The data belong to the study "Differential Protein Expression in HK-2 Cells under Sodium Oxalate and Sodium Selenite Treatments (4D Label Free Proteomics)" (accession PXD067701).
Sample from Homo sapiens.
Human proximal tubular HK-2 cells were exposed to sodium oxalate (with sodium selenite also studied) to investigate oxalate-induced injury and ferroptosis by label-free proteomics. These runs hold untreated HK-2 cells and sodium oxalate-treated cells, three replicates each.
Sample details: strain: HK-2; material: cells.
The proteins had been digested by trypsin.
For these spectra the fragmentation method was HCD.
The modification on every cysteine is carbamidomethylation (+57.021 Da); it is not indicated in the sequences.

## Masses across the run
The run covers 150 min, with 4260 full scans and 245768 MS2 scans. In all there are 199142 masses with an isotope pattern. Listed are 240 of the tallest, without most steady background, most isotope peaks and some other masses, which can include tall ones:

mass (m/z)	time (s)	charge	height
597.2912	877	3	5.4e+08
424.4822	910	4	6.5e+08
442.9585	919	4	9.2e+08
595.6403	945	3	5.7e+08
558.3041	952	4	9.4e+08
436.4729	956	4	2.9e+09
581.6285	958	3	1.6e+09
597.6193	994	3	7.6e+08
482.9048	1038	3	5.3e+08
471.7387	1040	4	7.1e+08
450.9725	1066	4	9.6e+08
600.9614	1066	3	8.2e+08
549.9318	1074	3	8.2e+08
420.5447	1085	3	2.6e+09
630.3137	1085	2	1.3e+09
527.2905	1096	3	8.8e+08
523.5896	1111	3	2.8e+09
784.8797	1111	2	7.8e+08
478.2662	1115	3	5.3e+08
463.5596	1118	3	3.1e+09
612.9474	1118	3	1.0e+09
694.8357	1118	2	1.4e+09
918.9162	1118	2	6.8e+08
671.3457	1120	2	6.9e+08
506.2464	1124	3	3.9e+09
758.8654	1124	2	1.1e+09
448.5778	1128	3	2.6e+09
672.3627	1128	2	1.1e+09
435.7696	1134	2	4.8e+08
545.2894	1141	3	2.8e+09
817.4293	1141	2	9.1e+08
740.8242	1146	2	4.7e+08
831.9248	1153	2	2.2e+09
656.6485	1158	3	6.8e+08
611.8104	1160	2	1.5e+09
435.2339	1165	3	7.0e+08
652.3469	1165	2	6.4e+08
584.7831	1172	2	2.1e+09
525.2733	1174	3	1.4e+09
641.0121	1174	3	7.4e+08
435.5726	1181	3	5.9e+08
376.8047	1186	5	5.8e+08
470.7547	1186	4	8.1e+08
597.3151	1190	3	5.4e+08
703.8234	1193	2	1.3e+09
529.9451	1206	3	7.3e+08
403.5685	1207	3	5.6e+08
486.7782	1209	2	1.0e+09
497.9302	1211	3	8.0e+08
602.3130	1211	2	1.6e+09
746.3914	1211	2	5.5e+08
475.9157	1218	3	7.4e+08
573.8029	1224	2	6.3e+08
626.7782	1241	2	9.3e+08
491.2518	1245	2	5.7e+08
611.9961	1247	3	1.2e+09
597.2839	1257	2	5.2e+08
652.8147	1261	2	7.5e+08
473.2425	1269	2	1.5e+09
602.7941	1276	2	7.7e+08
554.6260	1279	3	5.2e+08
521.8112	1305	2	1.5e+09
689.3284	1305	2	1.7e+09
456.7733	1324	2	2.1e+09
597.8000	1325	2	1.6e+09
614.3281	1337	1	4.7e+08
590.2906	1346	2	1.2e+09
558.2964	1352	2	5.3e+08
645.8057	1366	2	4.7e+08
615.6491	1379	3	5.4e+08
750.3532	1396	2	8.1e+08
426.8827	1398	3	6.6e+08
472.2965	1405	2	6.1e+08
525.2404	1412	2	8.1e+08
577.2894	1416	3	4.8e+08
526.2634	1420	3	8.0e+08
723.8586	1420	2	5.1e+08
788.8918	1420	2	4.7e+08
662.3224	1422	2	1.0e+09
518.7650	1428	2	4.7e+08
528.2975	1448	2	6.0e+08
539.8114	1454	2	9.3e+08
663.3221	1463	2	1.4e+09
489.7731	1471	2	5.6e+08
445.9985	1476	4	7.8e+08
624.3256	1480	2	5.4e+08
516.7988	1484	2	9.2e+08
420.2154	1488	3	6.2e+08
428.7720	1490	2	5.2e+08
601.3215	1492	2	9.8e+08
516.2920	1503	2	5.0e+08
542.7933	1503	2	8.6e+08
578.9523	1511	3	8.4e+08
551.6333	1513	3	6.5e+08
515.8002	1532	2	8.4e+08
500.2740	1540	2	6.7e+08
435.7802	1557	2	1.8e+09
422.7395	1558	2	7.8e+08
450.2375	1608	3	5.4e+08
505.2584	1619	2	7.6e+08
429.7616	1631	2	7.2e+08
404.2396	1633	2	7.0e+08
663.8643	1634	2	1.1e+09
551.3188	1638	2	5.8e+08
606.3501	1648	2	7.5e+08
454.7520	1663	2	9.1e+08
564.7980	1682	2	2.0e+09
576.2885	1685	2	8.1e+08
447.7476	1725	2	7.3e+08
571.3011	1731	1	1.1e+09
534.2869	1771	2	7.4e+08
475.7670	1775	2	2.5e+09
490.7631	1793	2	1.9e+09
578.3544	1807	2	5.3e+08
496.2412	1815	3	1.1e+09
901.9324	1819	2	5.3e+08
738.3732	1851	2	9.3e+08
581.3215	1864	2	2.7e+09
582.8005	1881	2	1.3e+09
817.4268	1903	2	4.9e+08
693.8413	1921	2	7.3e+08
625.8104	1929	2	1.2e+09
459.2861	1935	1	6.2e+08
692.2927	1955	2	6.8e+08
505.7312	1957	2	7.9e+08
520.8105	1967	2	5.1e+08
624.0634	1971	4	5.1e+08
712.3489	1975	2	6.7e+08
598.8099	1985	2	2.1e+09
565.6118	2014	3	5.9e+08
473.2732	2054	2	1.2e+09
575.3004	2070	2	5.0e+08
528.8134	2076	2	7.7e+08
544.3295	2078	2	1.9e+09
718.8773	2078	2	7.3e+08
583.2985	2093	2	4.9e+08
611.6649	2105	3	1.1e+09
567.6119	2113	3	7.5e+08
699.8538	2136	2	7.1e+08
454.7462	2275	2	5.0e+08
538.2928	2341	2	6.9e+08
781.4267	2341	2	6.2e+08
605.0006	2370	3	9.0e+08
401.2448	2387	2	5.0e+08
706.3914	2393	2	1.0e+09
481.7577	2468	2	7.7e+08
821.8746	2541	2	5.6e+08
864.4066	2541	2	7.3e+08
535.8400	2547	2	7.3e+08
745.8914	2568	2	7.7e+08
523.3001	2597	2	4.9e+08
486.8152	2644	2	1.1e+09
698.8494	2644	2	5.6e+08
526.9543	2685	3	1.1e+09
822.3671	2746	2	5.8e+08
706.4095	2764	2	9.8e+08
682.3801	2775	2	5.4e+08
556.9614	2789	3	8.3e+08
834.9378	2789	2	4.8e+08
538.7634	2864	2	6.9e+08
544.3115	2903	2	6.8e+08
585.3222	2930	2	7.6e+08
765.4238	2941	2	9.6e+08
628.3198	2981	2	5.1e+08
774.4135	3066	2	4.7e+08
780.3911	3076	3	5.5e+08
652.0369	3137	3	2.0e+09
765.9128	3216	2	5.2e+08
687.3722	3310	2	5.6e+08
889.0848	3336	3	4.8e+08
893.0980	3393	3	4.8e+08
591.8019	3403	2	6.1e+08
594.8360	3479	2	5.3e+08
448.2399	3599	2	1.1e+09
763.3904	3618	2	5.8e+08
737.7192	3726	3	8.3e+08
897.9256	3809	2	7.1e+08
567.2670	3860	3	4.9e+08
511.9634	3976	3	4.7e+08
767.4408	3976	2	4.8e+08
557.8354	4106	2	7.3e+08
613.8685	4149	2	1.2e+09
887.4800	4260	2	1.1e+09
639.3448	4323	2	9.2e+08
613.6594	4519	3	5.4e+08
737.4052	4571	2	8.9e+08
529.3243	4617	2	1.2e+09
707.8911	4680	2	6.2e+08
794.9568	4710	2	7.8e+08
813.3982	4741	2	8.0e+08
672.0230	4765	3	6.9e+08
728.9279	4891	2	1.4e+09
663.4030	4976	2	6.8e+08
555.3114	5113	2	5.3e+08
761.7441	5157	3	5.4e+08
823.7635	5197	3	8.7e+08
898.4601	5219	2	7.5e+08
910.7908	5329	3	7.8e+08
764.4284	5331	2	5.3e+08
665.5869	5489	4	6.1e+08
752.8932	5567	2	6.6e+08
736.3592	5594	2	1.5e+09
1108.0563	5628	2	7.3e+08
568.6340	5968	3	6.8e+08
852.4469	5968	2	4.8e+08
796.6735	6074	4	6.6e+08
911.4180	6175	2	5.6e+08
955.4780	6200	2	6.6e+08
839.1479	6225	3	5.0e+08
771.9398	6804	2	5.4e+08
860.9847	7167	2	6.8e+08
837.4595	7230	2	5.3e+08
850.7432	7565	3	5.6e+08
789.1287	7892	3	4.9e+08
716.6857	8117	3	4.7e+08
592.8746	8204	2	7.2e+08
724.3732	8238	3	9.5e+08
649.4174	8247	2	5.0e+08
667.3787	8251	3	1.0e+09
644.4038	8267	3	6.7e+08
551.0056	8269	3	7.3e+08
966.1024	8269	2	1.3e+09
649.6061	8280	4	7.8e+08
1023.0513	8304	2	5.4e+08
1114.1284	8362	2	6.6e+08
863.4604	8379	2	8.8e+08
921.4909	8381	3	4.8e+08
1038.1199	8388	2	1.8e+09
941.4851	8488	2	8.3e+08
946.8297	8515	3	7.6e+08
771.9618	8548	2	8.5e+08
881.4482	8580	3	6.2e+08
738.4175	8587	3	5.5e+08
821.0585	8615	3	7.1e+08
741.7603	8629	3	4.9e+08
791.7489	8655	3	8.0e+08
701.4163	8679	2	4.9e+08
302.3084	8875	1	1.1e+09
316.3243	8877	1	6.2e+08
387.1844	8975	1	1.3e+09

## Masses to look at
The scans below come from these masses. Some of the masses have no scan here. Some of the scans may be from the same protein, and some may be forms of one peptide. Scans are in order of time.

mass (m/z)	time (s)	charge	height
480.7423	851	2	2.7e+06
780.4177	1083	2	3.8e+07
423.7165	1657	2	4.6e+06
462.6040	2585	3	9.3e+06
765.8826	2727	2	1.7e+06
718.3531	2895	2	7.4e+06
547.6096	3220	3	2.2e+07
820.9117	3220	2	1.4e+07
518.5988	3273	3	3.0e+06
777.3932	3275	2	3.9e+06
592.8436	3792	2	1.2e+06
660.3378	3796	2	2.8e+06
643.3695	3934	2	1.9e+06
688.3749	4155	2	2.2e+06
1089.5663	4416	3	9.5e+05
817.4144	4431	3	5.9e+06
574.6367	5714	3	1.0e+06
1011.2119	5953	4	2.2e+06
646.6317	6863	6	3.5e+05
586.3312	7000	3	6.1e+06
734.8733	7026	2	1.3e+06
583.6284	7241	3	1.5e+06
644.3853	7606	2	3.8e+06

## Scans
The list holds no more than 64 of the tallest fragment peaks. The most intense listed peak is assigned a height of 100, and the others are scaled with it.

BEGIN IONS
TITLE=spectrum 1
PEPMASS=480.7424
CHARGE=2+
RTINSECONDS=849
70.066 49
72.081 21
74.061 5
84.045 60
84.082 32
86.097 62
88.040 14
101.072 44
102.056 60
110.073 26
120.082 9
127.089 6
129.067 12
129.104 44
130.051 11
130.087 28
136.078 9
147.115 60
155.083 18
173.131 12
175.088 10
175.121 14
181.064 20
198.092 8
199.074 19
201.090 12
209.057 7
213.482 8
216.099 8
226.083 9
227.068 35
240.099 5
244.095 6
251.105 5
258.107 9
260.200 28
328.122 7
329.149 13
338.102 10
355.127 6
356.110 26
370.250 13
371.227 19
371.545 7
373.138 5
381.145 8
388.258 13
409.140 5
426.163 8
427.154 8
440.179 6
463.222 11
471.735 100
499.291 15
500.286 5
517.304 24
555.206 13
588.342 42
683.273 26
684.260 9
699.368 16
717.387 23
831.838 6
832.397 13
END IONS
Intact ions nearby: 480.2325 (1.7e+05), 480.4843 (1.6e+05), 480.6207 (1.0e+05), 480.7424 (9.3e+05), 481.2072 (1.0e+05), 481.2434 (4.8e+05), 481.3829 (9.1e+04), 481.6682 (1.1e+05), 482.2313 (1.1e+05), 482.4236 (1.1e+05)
Candidate sequences:
1. AGDEAWRR	80%
Source protein: ATP-binding cassette sub-family B member 10, mitochondrial (ABCB10, Q9NRK6), if the peptide is right
Annotated peaks: 84.045 imm(E-H2O); 88.040 imm(D); 101.072 a2; 102.056 imm(E); 129.067 b2; 175.121 y1; 216.099 a3; 226.083 b3-H2O; 244.095 b3; 355.127 b4-H2O; 373.138 b4; 426.163 b5-H2O; 471.735 parent-H2O++; 499.291 y3-H2O; 517.304 y3; 588.342 y4; 699.368 y5-H2O; 717.387 y5

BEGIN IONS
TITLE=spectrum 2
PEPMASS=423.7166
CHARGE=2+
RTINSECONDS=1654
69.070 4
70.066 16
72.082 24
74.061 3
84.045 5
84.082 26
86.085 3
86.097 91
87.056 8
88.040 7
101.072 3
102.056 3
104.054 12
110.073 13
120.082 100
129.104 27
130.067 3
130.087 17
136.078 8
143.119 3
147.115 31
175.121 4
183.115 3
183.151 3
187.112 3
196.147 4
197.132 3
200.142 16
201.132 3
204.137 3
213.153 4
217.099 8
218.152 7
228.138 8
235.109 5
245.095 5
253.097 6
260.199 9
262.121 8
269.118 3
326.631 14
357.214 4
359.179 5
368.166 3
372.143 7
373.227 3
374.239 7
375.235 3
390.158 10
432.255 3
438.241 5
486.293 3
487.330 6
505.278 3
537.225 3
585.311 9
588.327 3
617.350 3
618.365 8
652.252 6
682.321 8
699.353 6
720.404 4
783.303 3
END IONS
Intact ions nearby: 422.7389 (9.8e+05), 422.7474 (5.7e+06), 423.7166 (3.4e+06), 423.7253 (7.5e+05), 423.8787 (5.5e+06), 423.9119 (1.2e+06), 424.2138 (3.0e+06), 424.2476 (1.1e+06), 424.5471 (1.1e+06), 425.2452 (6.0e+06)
Candidate sequences:
1. FNFGYAK	99%
Source protein: Glutamine--tRNA ligase (QARS1, P47897)
Annotated peaks: 84.082 imm(K-NH3); 87.056 imm(N); 120.082 imm(F); 129.104 y1-H2O; 130.087 y1-NH3; 136.078 imm(Y); 147.115 y1; 200.142 y2-H2O; 218.152 y2; 245.095 b2-NH3; 262.121 b2; 368.166 internal FGY; 438.241 y4; 585.311 y5; 682.321 y6-NH3; 699.353 y6

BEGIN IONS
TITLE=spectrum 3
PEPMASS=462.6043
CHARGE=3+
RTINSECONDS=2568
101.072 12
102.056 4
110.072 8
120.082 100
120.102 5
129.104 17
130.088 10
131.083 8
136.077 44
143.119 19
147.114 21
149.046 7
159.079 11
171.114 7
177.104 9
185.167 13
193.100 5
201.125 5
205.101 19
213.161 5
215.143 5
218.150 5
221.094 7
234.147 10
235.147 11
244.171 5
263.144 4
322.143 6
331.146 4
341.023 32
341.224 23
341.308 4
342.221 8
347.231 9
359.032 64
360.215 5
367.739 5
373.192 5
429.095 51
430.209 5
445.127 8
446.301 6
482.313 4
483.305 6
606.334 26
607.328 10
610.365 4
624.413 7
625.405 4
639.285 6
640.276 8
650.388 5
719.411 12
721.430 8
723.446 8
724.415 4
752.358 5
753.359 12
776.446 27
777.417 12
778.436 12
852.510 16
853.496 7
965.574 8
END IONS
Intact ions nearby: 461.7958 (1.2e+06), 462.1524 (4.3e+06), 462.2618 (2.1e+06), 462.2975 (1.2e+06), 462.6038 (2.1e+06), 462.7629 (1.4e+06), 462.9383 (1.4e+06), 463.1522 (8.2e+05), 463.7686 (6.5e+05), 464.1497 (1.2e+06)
Candidate sequences:
1. TGYVIELQHVVK	98%
Source protein: Glutamine--tRNA ligase (QARS1, P47897)
Annotated peaks: 101.072 imm(Q); 102.056 imm(E); 110.072 imm(H); 129.104 y1-H2O; 130.088 y1-NH3; 131.083 a2; 136.077 imm(Y); 147.114 y1; 159.079 b2; 322.143 b3; 482.313 y4; 483.305 y8++; 610.365 y5; 723.446 y6; 852.510 y7; 965.574 y8

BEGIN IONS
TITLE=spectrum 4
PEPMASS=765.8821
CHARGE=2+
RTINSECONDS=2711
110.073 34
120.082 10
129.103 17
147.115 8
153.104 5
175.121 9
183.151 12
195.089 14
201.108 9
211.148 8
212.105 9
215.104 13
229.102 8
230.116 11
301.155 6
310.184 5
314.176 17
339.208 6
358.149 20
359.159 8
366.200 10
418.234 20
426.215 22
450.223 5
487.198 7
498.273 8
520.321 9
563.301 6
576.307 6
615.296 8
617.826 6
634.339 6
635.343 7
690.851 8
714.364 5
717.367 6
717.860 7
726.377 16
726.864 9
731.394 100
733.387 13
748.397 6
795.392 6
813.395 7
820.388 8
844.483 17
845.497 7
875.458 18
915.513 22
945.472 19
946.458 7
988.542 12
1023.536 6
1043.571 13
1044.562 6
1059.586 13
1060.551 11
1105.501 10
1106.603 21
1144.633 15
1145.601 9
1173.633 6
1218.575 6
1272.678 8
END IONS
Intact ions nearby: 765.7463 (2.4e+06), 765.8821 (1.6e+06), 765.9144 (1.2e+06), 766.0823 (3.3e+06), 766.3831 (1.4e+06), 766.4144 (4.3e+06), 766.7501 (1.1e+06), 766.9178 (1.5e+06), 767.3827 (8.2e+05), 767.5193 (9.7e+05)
Candidate sequences:
1. PMEIDGEVEIPSSK	75%
Source protein: F-box-like/WD repeat-containing protein TBL1X (TBL1X, O60907), if the peptide is right
Annotated peaks: 129.103 y1-H2O; 147.115 y1; 201.108 a2; 229.102 b2; 358.149 b3; 418.234 y4; 717.367 y13++; 1173.633 y11

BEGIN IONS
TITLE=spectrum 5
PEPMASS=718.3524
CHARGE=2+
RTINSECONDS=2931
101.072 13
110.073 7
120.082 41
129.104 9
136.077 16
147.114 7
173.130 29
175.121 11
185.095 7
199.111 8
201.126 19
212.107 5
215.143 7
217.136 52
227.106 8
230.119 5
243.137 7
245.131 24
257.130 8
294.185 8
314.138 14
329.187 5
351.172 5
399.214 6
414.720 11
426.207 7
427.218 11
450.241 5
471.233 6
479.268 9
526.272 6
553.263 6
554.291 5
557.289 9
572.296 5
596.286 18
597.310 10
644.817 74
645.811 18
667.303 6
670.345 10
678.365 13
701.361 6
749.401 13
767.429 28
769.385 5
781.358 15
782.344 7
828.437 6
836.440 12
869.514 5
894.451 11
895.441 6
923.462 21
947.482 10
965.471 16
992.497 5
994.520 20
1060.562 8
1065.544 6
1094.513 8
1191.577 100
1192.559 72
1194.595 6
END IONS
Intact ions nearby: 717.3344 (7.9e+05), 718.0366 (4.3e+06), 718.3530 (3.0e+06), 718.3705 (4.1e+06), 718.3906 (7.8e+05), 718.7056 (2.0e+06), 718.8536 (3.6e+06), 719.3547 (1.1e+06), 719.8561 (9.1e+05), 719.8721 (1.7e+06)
Candidate sequences:
1. FPPEAINNFCAR	99%
Source protein: Glutamine--tRNA ligase (QARS1, P47897)
Annotated peaks: 120.082 imm(F); 175.121 y1; 217.136 a2; 245.131 b2; 471.233 b4; 553.263 y4; 596.286 y10++; 644.817 y11++; 667.303 y5; 769.385 b7; 781.358 y6; 965.471 y8; 1094.513 y9; 1191.577 y10

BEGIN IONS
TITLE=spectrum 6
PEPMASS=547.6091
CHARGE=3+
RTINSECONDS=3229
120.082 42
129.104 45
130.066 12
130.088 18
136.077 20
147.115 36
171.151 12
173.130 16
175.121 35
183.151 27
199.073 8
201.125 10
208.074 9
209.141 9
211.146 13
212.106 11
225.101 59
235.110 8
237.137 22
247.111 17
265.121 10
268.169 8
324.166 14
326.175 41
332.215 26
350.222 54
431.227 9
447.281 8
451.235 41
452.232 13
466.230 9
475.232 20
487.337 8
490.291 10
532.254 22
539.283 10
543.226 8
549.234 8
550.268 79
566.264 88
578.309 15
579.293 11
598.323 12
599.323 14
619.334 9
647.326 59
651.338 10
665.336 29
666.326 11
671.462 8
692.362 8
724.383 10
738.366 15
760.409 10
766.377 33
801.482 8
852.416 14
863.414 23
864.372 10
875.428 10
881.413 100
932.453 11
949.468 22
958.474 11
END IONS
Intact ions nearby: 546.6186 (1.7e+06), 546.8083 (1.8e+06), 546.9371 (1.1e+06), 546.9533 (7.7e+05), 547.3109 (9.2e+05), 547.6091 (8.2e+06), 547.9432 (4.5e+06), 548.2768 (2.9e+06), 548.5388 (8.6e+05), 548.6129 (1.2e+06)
Candidate sequences:
1. SHPLDPIDTVDFER	99%
Source protein: Glutamine--tRNA ligase (QARS1, P47897)
Annotated peaks: 120.082 imm(F); 173.130 internal TV-CO; 175.121 y1; 183.151 internal PL-CO; 201.125 internal TV; 211.146 internal PL; 225.101 b2; 324.166 b6++; 326.175 internal PLD; 451.235 y3; 532.254 b5-H2O; 549.234 y4-NH3; 550.268 b5; 566.264 y4; 647.326 b6; 651.338 y11-H2O++; 665.336 y5; 760.409 b7; 766.377 y6; 864.372 y7-NH3; 875.428 b8; 881.413 y7; 958.474 b9-H2O
Probable co-eluting peptide: HVIPMNPNTDDLFK, charge 3, m/z 547.61; its peaks: 147.115 y1; 237.137 b2; 350.222 b3; 692.362 b6; 852.416 y7; 949.468 y8

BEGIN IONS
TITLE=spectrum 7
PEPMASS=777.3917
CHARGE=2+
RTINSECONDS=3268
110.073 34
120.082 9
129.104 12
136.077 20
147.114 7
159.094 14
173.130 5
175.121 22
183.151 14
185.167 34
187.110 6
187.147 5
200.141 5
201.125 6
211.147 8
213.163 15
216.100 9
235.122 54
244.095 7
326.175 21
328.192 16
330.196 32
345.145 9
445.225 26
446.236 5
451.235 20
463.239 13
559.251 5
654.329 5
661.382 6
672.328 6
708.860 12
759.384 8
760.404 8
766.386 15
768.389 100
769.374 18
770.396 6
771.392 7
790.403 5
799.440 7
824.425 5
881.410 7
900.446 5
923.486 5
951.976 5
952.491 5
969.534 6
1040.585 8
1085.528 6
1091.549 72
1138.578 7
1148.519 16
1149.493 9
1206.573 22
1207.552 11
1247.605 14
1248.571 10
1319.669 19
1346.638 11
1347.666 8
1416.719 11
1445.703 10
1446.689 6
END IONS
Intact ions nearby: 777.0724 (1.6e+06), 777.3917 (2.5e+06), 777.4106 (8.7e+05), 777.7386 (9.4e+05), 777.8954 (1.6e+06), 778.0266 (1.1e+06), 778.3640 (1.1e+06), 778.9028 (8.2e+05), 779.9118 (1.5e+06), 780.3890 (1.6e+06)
Relative to scan 6, this peptide measures about 87.04 Da lighter. Shared peaks include scan 6's y1, y3, y6 and y7. Shifted by that mass: scan 6's b5 to 463.239 (b4 here).
Candidate sequences:
1. HPLDPIDTVDFER	99%
Source protein: Glutamine--tRNA ligase (QARS1, P47897)
Annotated peaks: 110.073 imm(H); 120.082 imm(F); 173.130 internal TV-CO; 175.121 y1; 183.151 internal PL-CO; 201.125 internal TV; 211.147 internal PL; 235.122 b2; 326.175 internal PLD; 330.196 b3-H2O; 445.225 b8++; 451.235 y3; 463.239 b4; 708.860 y12++; 766.386 y6; 768.389 parent-H2O++; 770.396 b7-H2O; 881.410 y7; 1085.528 b10-H2O; 1091.549 y9; 1206.573 y10; 1319.669 y11; 1416.719 y12

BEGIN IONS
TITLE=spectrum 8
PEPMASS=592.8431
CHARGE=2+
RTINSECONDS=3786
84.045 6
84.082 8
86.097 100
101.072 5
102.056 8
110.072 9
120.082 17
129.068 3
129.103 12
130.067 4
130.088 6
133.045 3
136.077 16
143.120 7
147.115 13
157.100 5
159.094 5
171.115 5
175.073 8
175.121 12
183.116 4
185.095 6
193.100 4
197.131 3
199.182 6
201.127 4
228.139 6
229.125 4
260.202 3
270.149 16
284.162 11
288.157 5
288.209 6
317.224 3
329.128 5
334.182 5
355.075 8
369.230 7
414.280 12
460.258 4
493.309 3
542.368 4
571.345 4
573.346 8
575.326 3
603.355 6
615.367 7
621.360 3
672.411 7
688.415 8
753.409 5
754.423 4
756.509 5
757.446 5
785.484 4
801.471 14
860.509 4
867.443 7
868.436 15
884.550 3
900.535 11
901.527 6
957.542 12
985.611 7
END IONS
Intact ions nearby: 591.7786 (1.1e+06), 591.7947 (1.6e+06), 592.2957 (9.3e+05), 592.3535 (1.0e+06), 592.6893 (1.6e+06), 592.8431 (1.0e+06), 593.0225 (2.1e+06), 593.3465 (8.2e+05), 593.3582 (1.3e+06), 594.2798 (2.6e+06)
Candidate sequences:
1. GAVGDLVIIGDR	95%
Source protein: Alanine--tRNA ligase, mitochondrial (AARS2, Q5JTZ9)
Annotated peaks: 86.097 imm(L/I); 101.072 a2; 129.068 b2; 175.121 y1; 228.139 b3; 460.258 y4; 573.346 y5; 672.411 y6; 785.484 y7; 900.535 y8; 957.542 y9

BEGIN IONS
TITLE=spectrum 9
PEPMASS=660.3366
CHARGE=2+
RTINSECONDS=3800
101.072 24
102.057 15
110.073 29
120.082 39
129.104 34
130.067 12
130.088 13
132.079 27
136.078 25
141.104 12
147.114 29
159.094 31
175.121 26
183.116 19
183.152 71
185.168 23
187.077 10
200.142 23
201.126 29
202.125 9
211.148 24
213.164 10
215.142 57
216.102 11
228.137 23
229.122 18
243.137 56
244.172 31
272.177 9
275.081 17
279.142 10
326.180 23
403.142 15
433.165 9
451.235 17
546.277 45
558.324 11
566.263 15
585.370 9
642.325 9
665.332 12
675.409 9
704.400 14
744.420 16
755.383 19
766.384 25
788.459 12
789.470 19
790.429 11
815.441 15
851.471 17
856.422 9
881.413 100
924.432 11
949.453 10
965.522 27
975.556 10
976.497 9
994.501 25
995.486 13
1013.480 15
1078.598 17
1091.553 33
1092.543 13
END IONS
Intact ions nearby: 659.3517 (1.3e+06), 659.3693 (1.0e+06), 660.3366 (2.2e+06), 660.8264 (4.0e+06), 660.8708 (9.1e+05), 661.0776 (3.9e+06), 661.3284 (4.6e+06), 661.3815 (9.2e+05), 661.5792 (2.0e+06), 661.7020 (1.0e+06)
Compared with scan 7, this peptide measures about 234.11 Da lighter. Recurring here: scan 7's y1, y3, y6, y7 and y9. Moved by the same mass: that scan's b4 to 229.122 (b2 here).
Candidate sequences:
1. LDPIDTVDFER	99%
Source protein: Glutamine--tRNA ligase (QARS1, P47897)
Annotated peaks: 102.057 imm(E); 120.082 imm(F); 175.121 y1; 201.126 a2; 229.122 b2; 326.180 b3; 451.235 y3; 546.277 y9++; 566.263 y4; 665.332 y5; 766.384 y6; 881.413 y7; 976.497 y8-H2O; 994.501 y8; 1091.553 y9

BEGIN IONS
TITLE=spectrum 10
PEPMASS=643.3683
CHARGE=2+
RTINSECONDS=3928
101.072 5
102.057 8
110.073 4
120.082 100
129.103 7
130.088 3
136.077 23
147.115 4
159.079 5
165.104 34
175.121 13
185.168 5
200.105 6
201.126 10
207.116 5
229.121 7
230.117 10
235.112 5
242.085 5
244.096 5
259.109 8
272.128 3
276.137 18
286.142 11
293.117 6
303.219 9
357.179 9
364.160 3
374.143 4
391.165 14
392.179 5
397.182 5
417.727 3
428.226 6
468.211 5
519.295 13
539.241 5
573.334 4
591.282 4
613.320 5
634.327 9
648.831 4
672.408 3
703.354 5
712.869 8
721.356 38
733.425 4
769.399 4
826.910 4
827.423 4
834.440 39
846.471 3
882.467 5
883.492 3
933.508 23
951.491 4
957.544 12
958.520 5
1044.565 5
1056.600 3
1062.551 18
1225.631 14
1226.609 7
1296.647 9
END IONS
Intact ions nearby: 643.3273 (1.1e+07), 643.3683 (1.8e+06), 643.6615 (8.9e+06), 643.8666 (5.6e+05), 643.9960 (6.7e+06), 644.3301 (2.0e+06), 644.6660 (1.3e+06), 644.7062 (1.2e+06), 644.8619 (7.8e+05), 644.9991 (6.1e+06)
Against scan 8, this peptide measures about 101.05 Da heavier. Recurring here: that scan's y1, y5, y6 and y9. Shifted by that mass: scan 8's b2 to 230.117 (b3 here).
Candidate sequences:
1. TGAVGDLVIIGDR	90%
Source protein: Alanine--tRNA ligase, mitochondrial (AARS2, Q5JTZ9)
Annotated peaks: 159.079 b2; 175.121 y1; 230.117 b3; 573.334 y5; 672.408 y6; 883.492 y8-NH3; 957.544 y9; 1056.600 y10
Probable co-eluting peptide: FQDLGAAYEVLSDSEKR, charge 3, m/z 643.33; its peaks: 276.137 b2; 303.219 y2; 391.165 b3; 519.295 y4; 721.356 y6; 834.440 y7; 933.508 y8; 1062.551 y9; 1296.647 y11

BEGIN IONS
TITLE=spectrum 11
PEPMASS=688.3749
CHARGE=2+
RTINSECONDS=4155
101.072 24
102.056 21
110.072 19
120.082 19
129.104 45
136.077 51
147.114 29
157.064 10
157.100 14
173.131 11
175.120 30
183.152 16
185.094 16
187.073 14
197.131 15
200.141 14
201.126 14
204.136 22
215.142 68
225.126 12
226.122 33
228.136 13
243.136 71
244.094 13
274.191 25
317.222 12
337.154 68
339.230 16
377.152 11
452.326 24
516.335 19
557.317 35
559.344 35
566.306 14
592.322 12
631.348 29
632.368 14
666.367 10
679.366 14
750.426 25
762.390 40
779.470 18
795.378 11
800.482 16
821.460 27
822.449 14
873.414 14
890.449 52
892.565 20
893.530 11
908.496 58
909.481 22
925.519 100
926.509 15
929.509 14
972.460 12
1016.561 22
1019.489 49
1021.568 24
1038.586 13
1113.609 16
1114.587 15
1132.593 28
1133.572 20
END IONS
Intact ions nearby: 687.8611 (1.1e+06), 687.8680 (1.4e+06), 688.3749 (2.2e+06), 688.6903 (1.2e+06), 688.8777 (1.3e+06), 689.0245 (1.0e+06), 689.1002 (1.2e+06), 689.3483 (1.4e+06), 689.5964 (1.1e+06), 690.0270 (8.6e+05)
Candidate sequences:
1. EPQLSAALEYVR	99%
Source protein: Glutamine--tRNA ligase (QARS1, P47897)
Annotated peaks: 101.072 imm(Q); 102.056 a1; 136.077 imm(Y); 175.120 y1; 274.191 y2; 337.154 b3-H2O; 566.306 y10-H2O++; 679.366 parent-H2O++; 750.426 y6; 821.460 y7; 908.496 y8; 1021.568 y9; 1132.593 y10-NH3

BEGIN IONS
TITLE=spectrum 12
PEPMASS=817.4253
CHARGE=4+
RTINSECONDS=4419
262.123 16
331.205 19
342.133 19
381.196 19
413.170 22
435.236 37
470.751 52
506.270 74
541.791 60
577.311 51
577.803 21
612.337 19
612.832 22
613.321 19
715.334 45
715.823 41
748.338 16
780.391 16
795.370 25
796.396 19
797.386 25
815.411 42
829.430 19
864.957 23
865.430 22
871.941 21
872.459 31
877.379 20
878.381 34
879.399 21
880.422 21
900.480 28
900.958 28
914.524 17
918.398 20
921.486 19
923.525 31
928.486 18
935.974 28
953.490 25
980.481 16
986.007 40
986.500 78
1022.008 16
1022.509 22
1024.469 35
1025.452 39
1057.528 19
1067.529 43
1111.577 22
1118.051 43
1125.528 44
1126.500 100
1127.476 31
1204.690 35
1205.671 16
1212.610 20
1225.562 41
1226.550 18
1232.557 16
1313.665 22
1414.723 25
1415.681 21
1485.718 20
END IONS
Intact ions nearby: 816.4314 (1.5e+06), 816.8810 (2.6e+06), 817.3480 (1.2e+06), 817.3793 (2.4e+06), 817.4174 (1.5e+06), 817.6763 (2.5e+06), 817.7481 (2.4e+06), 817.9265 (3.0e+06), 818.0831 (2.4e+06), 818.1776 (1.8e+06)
Candidate sequences:
1. LAQQQASAAAAAAAATAAATAATTTSAGVSHQNPSK	90%
Source protein: F-box-like/WD repeat-containing protein TBL1X (TBL1X, O60907)
Annotated peaks: 331.205 y3; 780.391 b8-H2O; 797.386 y7; 829.430 y17++; 935.974 y20++; 953.490 y9; 986.500 y21++; 1022.008 y22++; 1022.509 y22++ iso1; 1057.528 y23++; 1111.577 y11; 1212.610 y12; 1313.665 y13; 1414.723 y14; 1485.718 y15

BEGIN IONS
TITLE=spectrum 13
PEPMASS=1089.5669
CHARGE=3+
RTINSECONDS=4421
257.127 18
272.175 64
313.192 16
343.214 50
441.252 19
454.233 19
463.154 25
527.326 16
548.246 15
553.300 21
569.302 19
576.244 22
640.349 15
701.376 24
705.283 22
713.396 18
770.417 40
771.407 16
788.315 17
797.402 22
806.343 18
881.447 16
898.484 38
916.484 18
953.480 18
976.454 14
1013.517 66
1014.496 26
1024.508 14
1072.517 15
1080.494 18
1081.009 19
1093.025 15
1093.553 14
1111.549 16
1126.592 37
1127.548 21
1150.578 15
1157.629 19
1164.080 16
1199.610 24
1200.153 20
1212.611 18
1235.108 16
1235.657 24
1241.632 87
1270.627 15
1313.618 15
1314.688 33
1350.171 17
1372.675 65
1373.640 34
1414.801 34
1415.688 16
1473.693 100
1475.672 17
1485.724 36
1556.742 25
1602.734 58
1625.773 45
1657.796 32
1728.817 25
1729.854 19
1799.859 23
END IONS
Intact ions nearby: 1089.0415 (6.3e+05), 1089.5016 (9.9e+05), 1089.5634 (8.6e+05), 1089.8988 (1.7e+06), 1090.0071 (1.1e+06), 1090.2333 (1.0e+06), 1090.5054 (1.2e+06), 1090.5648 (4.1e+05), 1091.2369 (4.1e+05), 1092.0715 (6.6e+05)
The same neutral mass as scan 12, at another charge and at about the same time. Recurring here: scan 12's y7, y9, y12 and y15.
Candidate sequences:
1. LAQQQASAAAAAAAATAAATAATTTSAGVSHQNPSK	99%
Source protein: F-box-like/WD repeat-containing protein TBL1X (TBL1X, O60907)
Annotated peaks: 313.192 b3; 441.252 b4; 569.302 b5; 640.349 b6; 797.402 y7; 953.480 y9; 1024.508 y10; 1093.025 y24++; 1093.553 y11-H2O; 1111.549 y11; 1164.080 y26++; 1199.610 y27++; 1212.611 y12; 1235.108 y28++; 1270.627 y29++; 1313.618 y13; 1485.724 y15; 1556.742 y16; 1657.796 y17; 1728.817 y18; 1799.859 y19
Probable co-eluting peptide: MDTDLETMDLDQGGEALAPR, charge 2, m/z 1089.50; its peaks: 527.326 y5; 713.396 y7; 770.417 y8; 1473.693 y14; 1602.734 y15

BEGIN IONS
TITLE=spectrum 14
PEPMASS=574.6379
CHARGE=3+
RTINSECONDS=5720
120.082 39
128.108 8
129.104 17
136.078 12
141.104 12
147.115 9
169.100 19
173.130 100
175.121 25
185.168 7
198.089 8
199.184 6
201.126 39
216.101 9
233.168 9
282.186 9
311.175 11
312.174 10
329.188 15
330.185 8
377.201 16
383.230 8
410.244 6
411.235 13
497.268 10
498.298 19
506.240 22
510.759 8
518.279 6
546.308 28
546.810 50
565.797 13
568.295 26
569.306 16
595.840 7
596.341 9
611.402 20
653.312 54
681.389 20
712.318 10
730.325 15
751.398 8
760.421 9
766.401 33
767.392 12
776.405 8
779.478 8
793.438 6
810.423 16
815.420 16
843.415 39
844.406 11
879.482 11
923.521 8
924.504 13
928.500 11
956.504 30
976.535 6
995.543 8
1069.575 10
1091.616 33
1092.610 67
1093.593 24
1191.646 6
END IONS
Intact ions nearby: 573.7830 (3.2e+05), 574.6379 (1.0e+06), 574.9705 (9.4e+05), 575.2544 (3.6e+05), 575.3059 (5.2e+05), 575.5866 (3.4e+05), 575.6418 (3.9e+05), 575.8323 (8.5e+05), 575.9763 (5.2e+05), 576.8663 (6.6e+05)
Candidate sequences:
1. RPMEESLLLFEAMR	99%
Source protein: Glutamine--tRNA ligase (QARS1, P47897)
Annotated peaks: 120.082 imm(F); 175.121 y1; 377.201 y3; 506.240 y4; 653.312 y5; 712.318 b6-H2O; 730.325 b6; 766.401 y6; 815.420 a7; 843.415 b7; 879.482 y7; 928.500 a8; 956.504 b8; 1069.575 b9

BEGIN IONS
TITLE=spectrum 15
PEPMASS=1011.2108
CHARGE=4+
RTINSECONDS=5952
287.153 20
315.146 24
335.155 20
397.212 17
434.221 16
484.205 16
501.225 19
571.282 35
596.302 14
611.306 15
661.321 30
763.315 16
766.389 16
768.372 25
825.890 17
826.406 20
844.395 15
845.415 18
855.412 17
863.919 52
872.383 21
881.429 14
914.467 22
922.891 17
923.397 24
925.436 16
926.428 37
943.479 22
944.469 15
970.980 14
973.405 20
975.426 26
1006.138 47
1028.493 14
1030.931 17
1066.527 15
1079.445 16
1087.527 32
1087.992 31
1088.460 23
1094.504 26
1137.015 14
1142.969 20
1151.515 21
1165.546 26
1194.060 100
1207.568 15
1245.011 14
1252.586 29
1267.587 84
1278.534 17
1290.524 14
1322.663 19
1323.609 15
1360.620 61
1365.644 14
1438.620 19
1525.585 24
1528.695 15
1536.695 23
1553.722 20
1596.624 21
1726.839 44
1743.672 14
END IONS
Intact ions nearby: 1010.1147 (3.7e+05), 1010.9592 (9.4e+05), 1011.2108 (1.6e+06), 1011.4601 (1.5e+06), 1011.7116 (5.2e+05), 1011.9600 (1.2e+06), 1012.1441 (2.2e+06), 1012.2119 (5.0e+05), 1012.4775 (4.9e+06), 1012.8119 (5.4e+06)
Candidate sequences:
1. QQFPFHSAPALDVDWQNNTTFASCSTDMCIHVCR isolated at M+1	65%
2. QQFPFHSAPALDVDWQNN[Deamidated]TTFASCSTDMCIHVCR	15%
3. QQFPFHSAPALDVDWQN[Deamidated]NTTFASCSTDMCIHVCR	5%
The extra dalton could be deamidation or an isotope peak.
Source protein: F-box-like/WD repeat-containing protein TBL1X (TBL1X, O60907)
Annotated peaks, taking the likeliest candidate: 335.155 y2; 434.221 y3; 571.282 y4; 611.306 internal PALDVD; 661.321 b12-H2O++; 763.315 y12++; 768.372 b14-H2O++; 844.395 y6; 922.891 y15++; 923.397 y15++ iso1; 925.436 b8-H2O; 926.428 b8-NH3; 973.405 y16++; 975.426 y7; 1094.504 b10-NH3; 1142.969 y19-NH3++; 1207.568 b11-NH3; 1278.534 y10; 1525.585 y12; 1536.695 b14-NH3; 1553.722 b14; 1596.624 y13

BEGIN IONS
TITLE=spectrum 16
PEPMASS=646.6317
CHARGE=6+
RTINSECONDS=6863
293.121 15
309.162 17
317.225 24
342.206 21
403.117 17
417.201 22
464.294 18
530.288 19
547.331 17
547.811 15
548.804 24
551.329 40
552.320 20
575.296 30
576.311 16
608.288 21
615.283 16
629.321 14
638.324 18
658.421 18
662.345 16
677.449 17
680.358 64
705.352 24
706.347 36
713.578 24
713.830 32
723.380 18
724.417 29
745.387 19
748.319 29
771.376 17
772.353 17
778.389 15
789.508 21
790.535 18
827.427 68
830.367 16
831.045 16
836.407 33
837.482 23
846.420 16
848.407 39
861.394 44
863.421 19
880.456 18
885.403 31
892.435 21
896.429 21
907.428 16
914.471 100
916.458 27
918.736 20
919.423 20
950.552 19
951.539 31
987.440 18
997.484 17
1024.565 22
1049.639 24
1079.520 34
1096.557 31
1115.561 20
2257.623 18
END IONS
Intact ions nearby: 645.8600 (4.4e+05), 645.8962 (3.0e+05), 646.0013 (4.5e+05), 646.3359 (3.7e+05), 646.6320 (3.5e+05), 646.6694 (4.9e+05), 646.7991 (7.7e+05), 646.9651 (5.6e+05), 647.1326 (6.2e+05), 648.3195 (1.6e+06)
Candidate sequences:
1. TGDKWCIYPTYDYTHCLCDSIEHITHSLCTK	60%
Source protein: Glutamine--tRNA ligase (QARS1, P47897), if the peptide is right
Annotated peaks: 748.319 b6; 846.420 y7; 861.394 b7; 907.428 y15++; 918.736 y22+++; 987.440 y16++; 1079.520 y9-NH3; 1096.557 y9

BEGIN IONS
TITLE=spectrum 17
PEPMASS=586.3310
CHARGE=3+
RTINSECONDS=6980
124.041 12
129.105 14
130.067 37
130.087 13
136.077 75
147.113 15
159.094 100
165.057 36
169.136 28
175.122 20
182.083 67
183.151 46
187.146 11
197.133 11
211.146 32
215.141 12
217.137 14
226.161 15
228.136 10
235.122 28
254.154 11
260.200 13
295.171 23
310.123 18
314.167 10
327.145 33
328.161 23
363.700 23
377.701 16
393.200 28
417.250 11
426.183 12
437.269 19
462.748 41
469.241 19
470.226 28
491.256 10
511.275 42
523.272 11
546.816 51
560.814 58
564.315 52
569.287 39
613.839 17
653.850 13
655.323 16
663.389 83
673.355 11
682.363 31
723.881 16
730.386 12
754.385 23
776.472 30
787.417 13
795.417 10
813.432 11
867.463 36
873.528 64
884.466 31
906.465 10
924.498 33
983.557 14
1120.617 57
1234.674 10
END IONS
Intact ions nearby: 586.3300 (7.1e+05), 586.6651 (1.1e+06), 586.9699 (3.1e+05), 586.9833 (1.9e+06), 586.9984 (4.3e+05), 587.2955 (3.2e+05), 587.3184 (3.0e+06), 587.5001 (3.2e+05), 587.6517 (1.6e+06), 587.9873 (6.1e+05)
Candidate sequences:
1. GFHQVPFAPIVFIER	99%
Source protein: Glutamine--tRNA ligase (QARS1, P47897)
Annotated peaks: 175.122 y1; 314.167 a3; 417.250 y3; 437.269 y7++; 470.226 b4; 491.256 b9++; 564.315 y4; 569.287 b5; 663.389 y5; 776.472 y6; 873.528 y7

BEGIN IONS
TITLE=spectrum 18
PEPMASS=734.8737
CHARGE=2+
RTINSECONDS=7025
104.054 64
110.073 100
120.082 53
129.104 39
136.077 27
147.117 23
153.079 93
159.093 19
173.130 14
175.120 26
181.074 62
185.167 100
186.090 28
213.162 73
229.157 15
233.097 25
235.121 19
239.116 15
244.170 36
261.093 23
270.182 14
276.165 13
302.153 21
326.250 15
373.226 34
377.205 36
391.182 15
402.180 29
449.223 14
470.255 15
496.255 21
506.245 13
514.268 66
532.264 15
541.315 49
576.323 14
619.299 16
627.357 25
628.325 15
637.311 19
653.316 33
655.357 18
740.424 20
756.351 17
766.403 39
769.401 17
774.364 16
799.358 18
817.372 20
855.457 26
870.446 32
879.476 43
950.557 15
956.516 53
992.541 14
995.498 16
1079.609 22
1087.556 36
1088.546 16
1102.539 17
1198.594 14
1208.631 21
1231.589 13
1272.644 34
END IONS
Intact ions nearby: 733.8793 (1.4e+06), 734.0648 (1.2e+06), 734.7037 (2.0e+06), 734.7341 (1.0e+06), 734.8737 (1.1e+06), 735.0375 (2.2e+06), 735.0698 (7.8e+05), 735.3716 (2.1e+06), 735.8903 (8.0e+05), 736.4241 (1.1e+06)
Against scan 14, the neutral mass is about 253.16 Da lighter. Recurring here: that scan's y1, y3, y4, y5, y6 and y7.
Candidate sequences:
1. MEESLLLFEAMR	99%
Source protein: Glutamine--tRNA ligase (QARS1, P47897)
Annotated peaks: 104.054 imm(M); 120.082 imm(F); 175.120 y1; 233.097 a2; 261.093 b2; 377.205 y3; 506.245 y4; 653.316 y5; 766.403 y6; 879.476 y7; 992.541 y8; 1079.609 y9; 1208.631 y10

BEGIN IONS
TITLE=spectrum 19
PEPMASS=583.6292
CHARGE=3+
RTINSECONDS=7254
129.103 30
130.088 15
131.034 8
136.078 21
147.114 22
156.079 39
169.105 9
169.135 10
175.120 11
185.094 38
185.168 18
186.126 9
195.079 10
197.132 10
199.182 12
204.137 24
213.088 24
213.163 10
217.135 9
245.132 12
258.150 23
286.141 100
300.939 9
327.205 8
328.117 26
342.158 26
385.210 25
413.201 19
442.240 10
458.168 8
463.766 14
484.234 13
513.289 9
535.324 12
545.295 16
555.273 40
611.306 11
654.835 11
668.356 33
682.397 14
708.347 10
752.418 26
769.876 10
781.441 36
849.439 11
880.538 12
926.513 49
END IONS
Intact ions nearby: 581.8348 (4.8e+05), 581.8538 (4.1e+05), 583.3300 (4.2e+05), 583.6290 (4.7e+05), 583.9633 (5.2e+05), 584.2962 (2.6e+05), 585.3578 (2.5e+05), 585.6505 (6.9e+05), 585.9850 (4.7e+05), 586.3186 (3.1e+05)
Candidate sequences:
1. DPDINMHPFFFALGK	99%
Source protein: Acyl-CoA (8-3)-desaturase (FADS1, O60427)
Annotated peaks: 129.103 y1-H2O; 130.088 y1-NH3; 147.114 y1; 185.094 a2; 186.126 y2-H2O; 195.079 b2-H2O; 204.137 y2; 213.088 b2; 328.117 b3; 463.766 y8++; 535.324 y5; 654.835 y11++; 682.397 y6; 926.513 y8

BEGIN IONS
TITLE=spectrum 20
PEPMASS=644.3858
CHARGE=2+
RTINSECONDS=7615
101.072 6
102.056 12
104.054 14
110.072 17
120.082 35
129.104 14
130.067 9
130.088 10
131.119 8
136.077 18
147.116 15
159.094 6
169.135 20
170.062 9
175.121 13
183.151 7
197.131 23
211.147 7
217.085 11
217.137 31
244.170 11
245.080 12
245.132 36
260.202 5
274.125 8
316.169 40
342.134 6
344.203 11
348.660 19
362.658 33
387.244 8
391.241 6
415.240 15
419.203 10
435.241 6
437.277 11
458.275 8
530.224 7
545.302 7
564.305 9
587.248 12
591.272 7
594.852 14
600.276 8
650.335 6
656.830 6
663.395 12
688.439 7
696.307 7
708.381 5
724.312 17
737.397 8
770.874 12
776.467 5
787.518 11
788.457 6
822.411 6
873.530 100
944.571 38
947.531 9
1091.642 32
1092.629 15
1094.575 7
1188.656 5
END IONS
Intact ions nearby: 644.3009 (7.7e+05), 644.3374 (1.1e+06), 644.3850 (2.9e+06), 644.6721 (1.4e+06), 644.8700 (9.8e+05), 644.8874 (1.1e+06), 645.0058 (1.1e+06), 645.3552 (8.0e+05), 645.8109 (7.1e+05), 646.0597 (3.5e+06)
Relative to scan 17, the neutral mass is about 469.21 Da lighter. The peaks in common include scan 17's y1, y5, y6, y7 and y7++.
Candidate sequences:
1. VPFAPIVFIER	99%
Source protein: Glutamine--tRNA ligase (QARS1, P47897)
Annotated peaks: 102.056 imm(E); 120.082 imm(F); 169.135 a2; 175.121 y1; 197.131 b2; 316.169 internal PFA; 344.203 b3; 387.244 a4; 415.240 b4; 437.277 y7++; 594.852 y10++; 663.395 y5; 776.467 y6; 873.530 y7; 944.571 y8; 1091.642 y9

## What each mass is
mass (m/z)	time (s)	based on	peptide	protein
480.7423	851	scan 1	AGDEAWRR (uncertain)	ABCB10, if the peptide is right
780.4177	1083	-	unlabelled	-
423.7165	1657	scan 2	FNFGYAK	QARS1
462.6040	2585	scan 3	TGYVIELQHVVK	QARS1
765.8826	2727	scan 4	PMEIDGEVEIPSSK (uncertain)	TBL1X, if the peptide is right
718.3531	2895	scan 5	FPPEAINNFCAR	QARS1
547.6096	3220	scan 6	SHPLDPIDTVDFER	QARS1
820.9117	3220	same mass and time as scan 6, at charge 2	SHPLDPIDTVDFER	QARS1
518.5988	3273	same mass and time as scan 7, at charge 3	HPLDPIDTVDFER	QARS1
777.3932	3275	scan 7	HPLDPIDTVDFER	QARS1
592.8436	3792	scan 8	GAVGDLVIIGDR	AARS2
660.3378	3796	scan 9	LDPIDTVDFER	QARS1
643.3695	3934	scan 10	TGAVGDLVIIGDR	AARS2
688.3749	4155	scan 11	EPQLSAALEYVR	QARS1
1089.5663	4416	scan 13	LAQQQASAAAAAAAATAAATAATTTSAGVSHQNPSK	TBL1X
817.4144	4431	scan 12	LAQQQASAAAAAAAATAAATAATTTSAGVSHQNPSK	TBL1X
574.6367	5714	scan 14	RPMEESLLLFEAMR	QARS1
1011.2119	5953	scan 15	QQFPFHSAPALDVDWQNNTTFASCSTDMCIHVCR isolated at M+1 (uncertain)	TBL1X
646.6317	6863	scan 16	TGDKWCIYPTYDYTHCLCDSIEHITHSLCTK (uncertain)	QARS1, if the peptide is right
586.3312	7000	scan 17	GFHQVPFAPIVFIER	QARS1
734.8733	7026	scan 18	MEESLLLFEAMR	QARS1
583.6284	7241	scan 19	DPDINMHPFFFALGK	FADS1
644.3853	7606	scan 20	VPFAPIVFIER	QARS1

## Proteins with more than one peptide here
- Scans 2, 3, 5, 6, 7, 9, 11, 14, 17, 18 and 20: 11 peptides of Glutamine--tRNA ligase (QARS1, P47897). These scans cover residues 84-109, 286-292, 378-391, 527-538, 602-616 and 641-652 of its 775 residues. Scan 16 may belong here too.
- Scans 8 and 10: 2 peptides of Alanine--tRNA ligase, mitochondrial (AARS2, Q5JTZ9). These scans cover residues 757-769 of its 985 residues.
- Scans 12, 13 and 15: 2 peptides of F-box-like/WD repeat-containing protein TBL1X (TBL1X, O60907). These scans cover residues 154-189 and 365-398 of its 577 residues. Scan 4 may belong here too.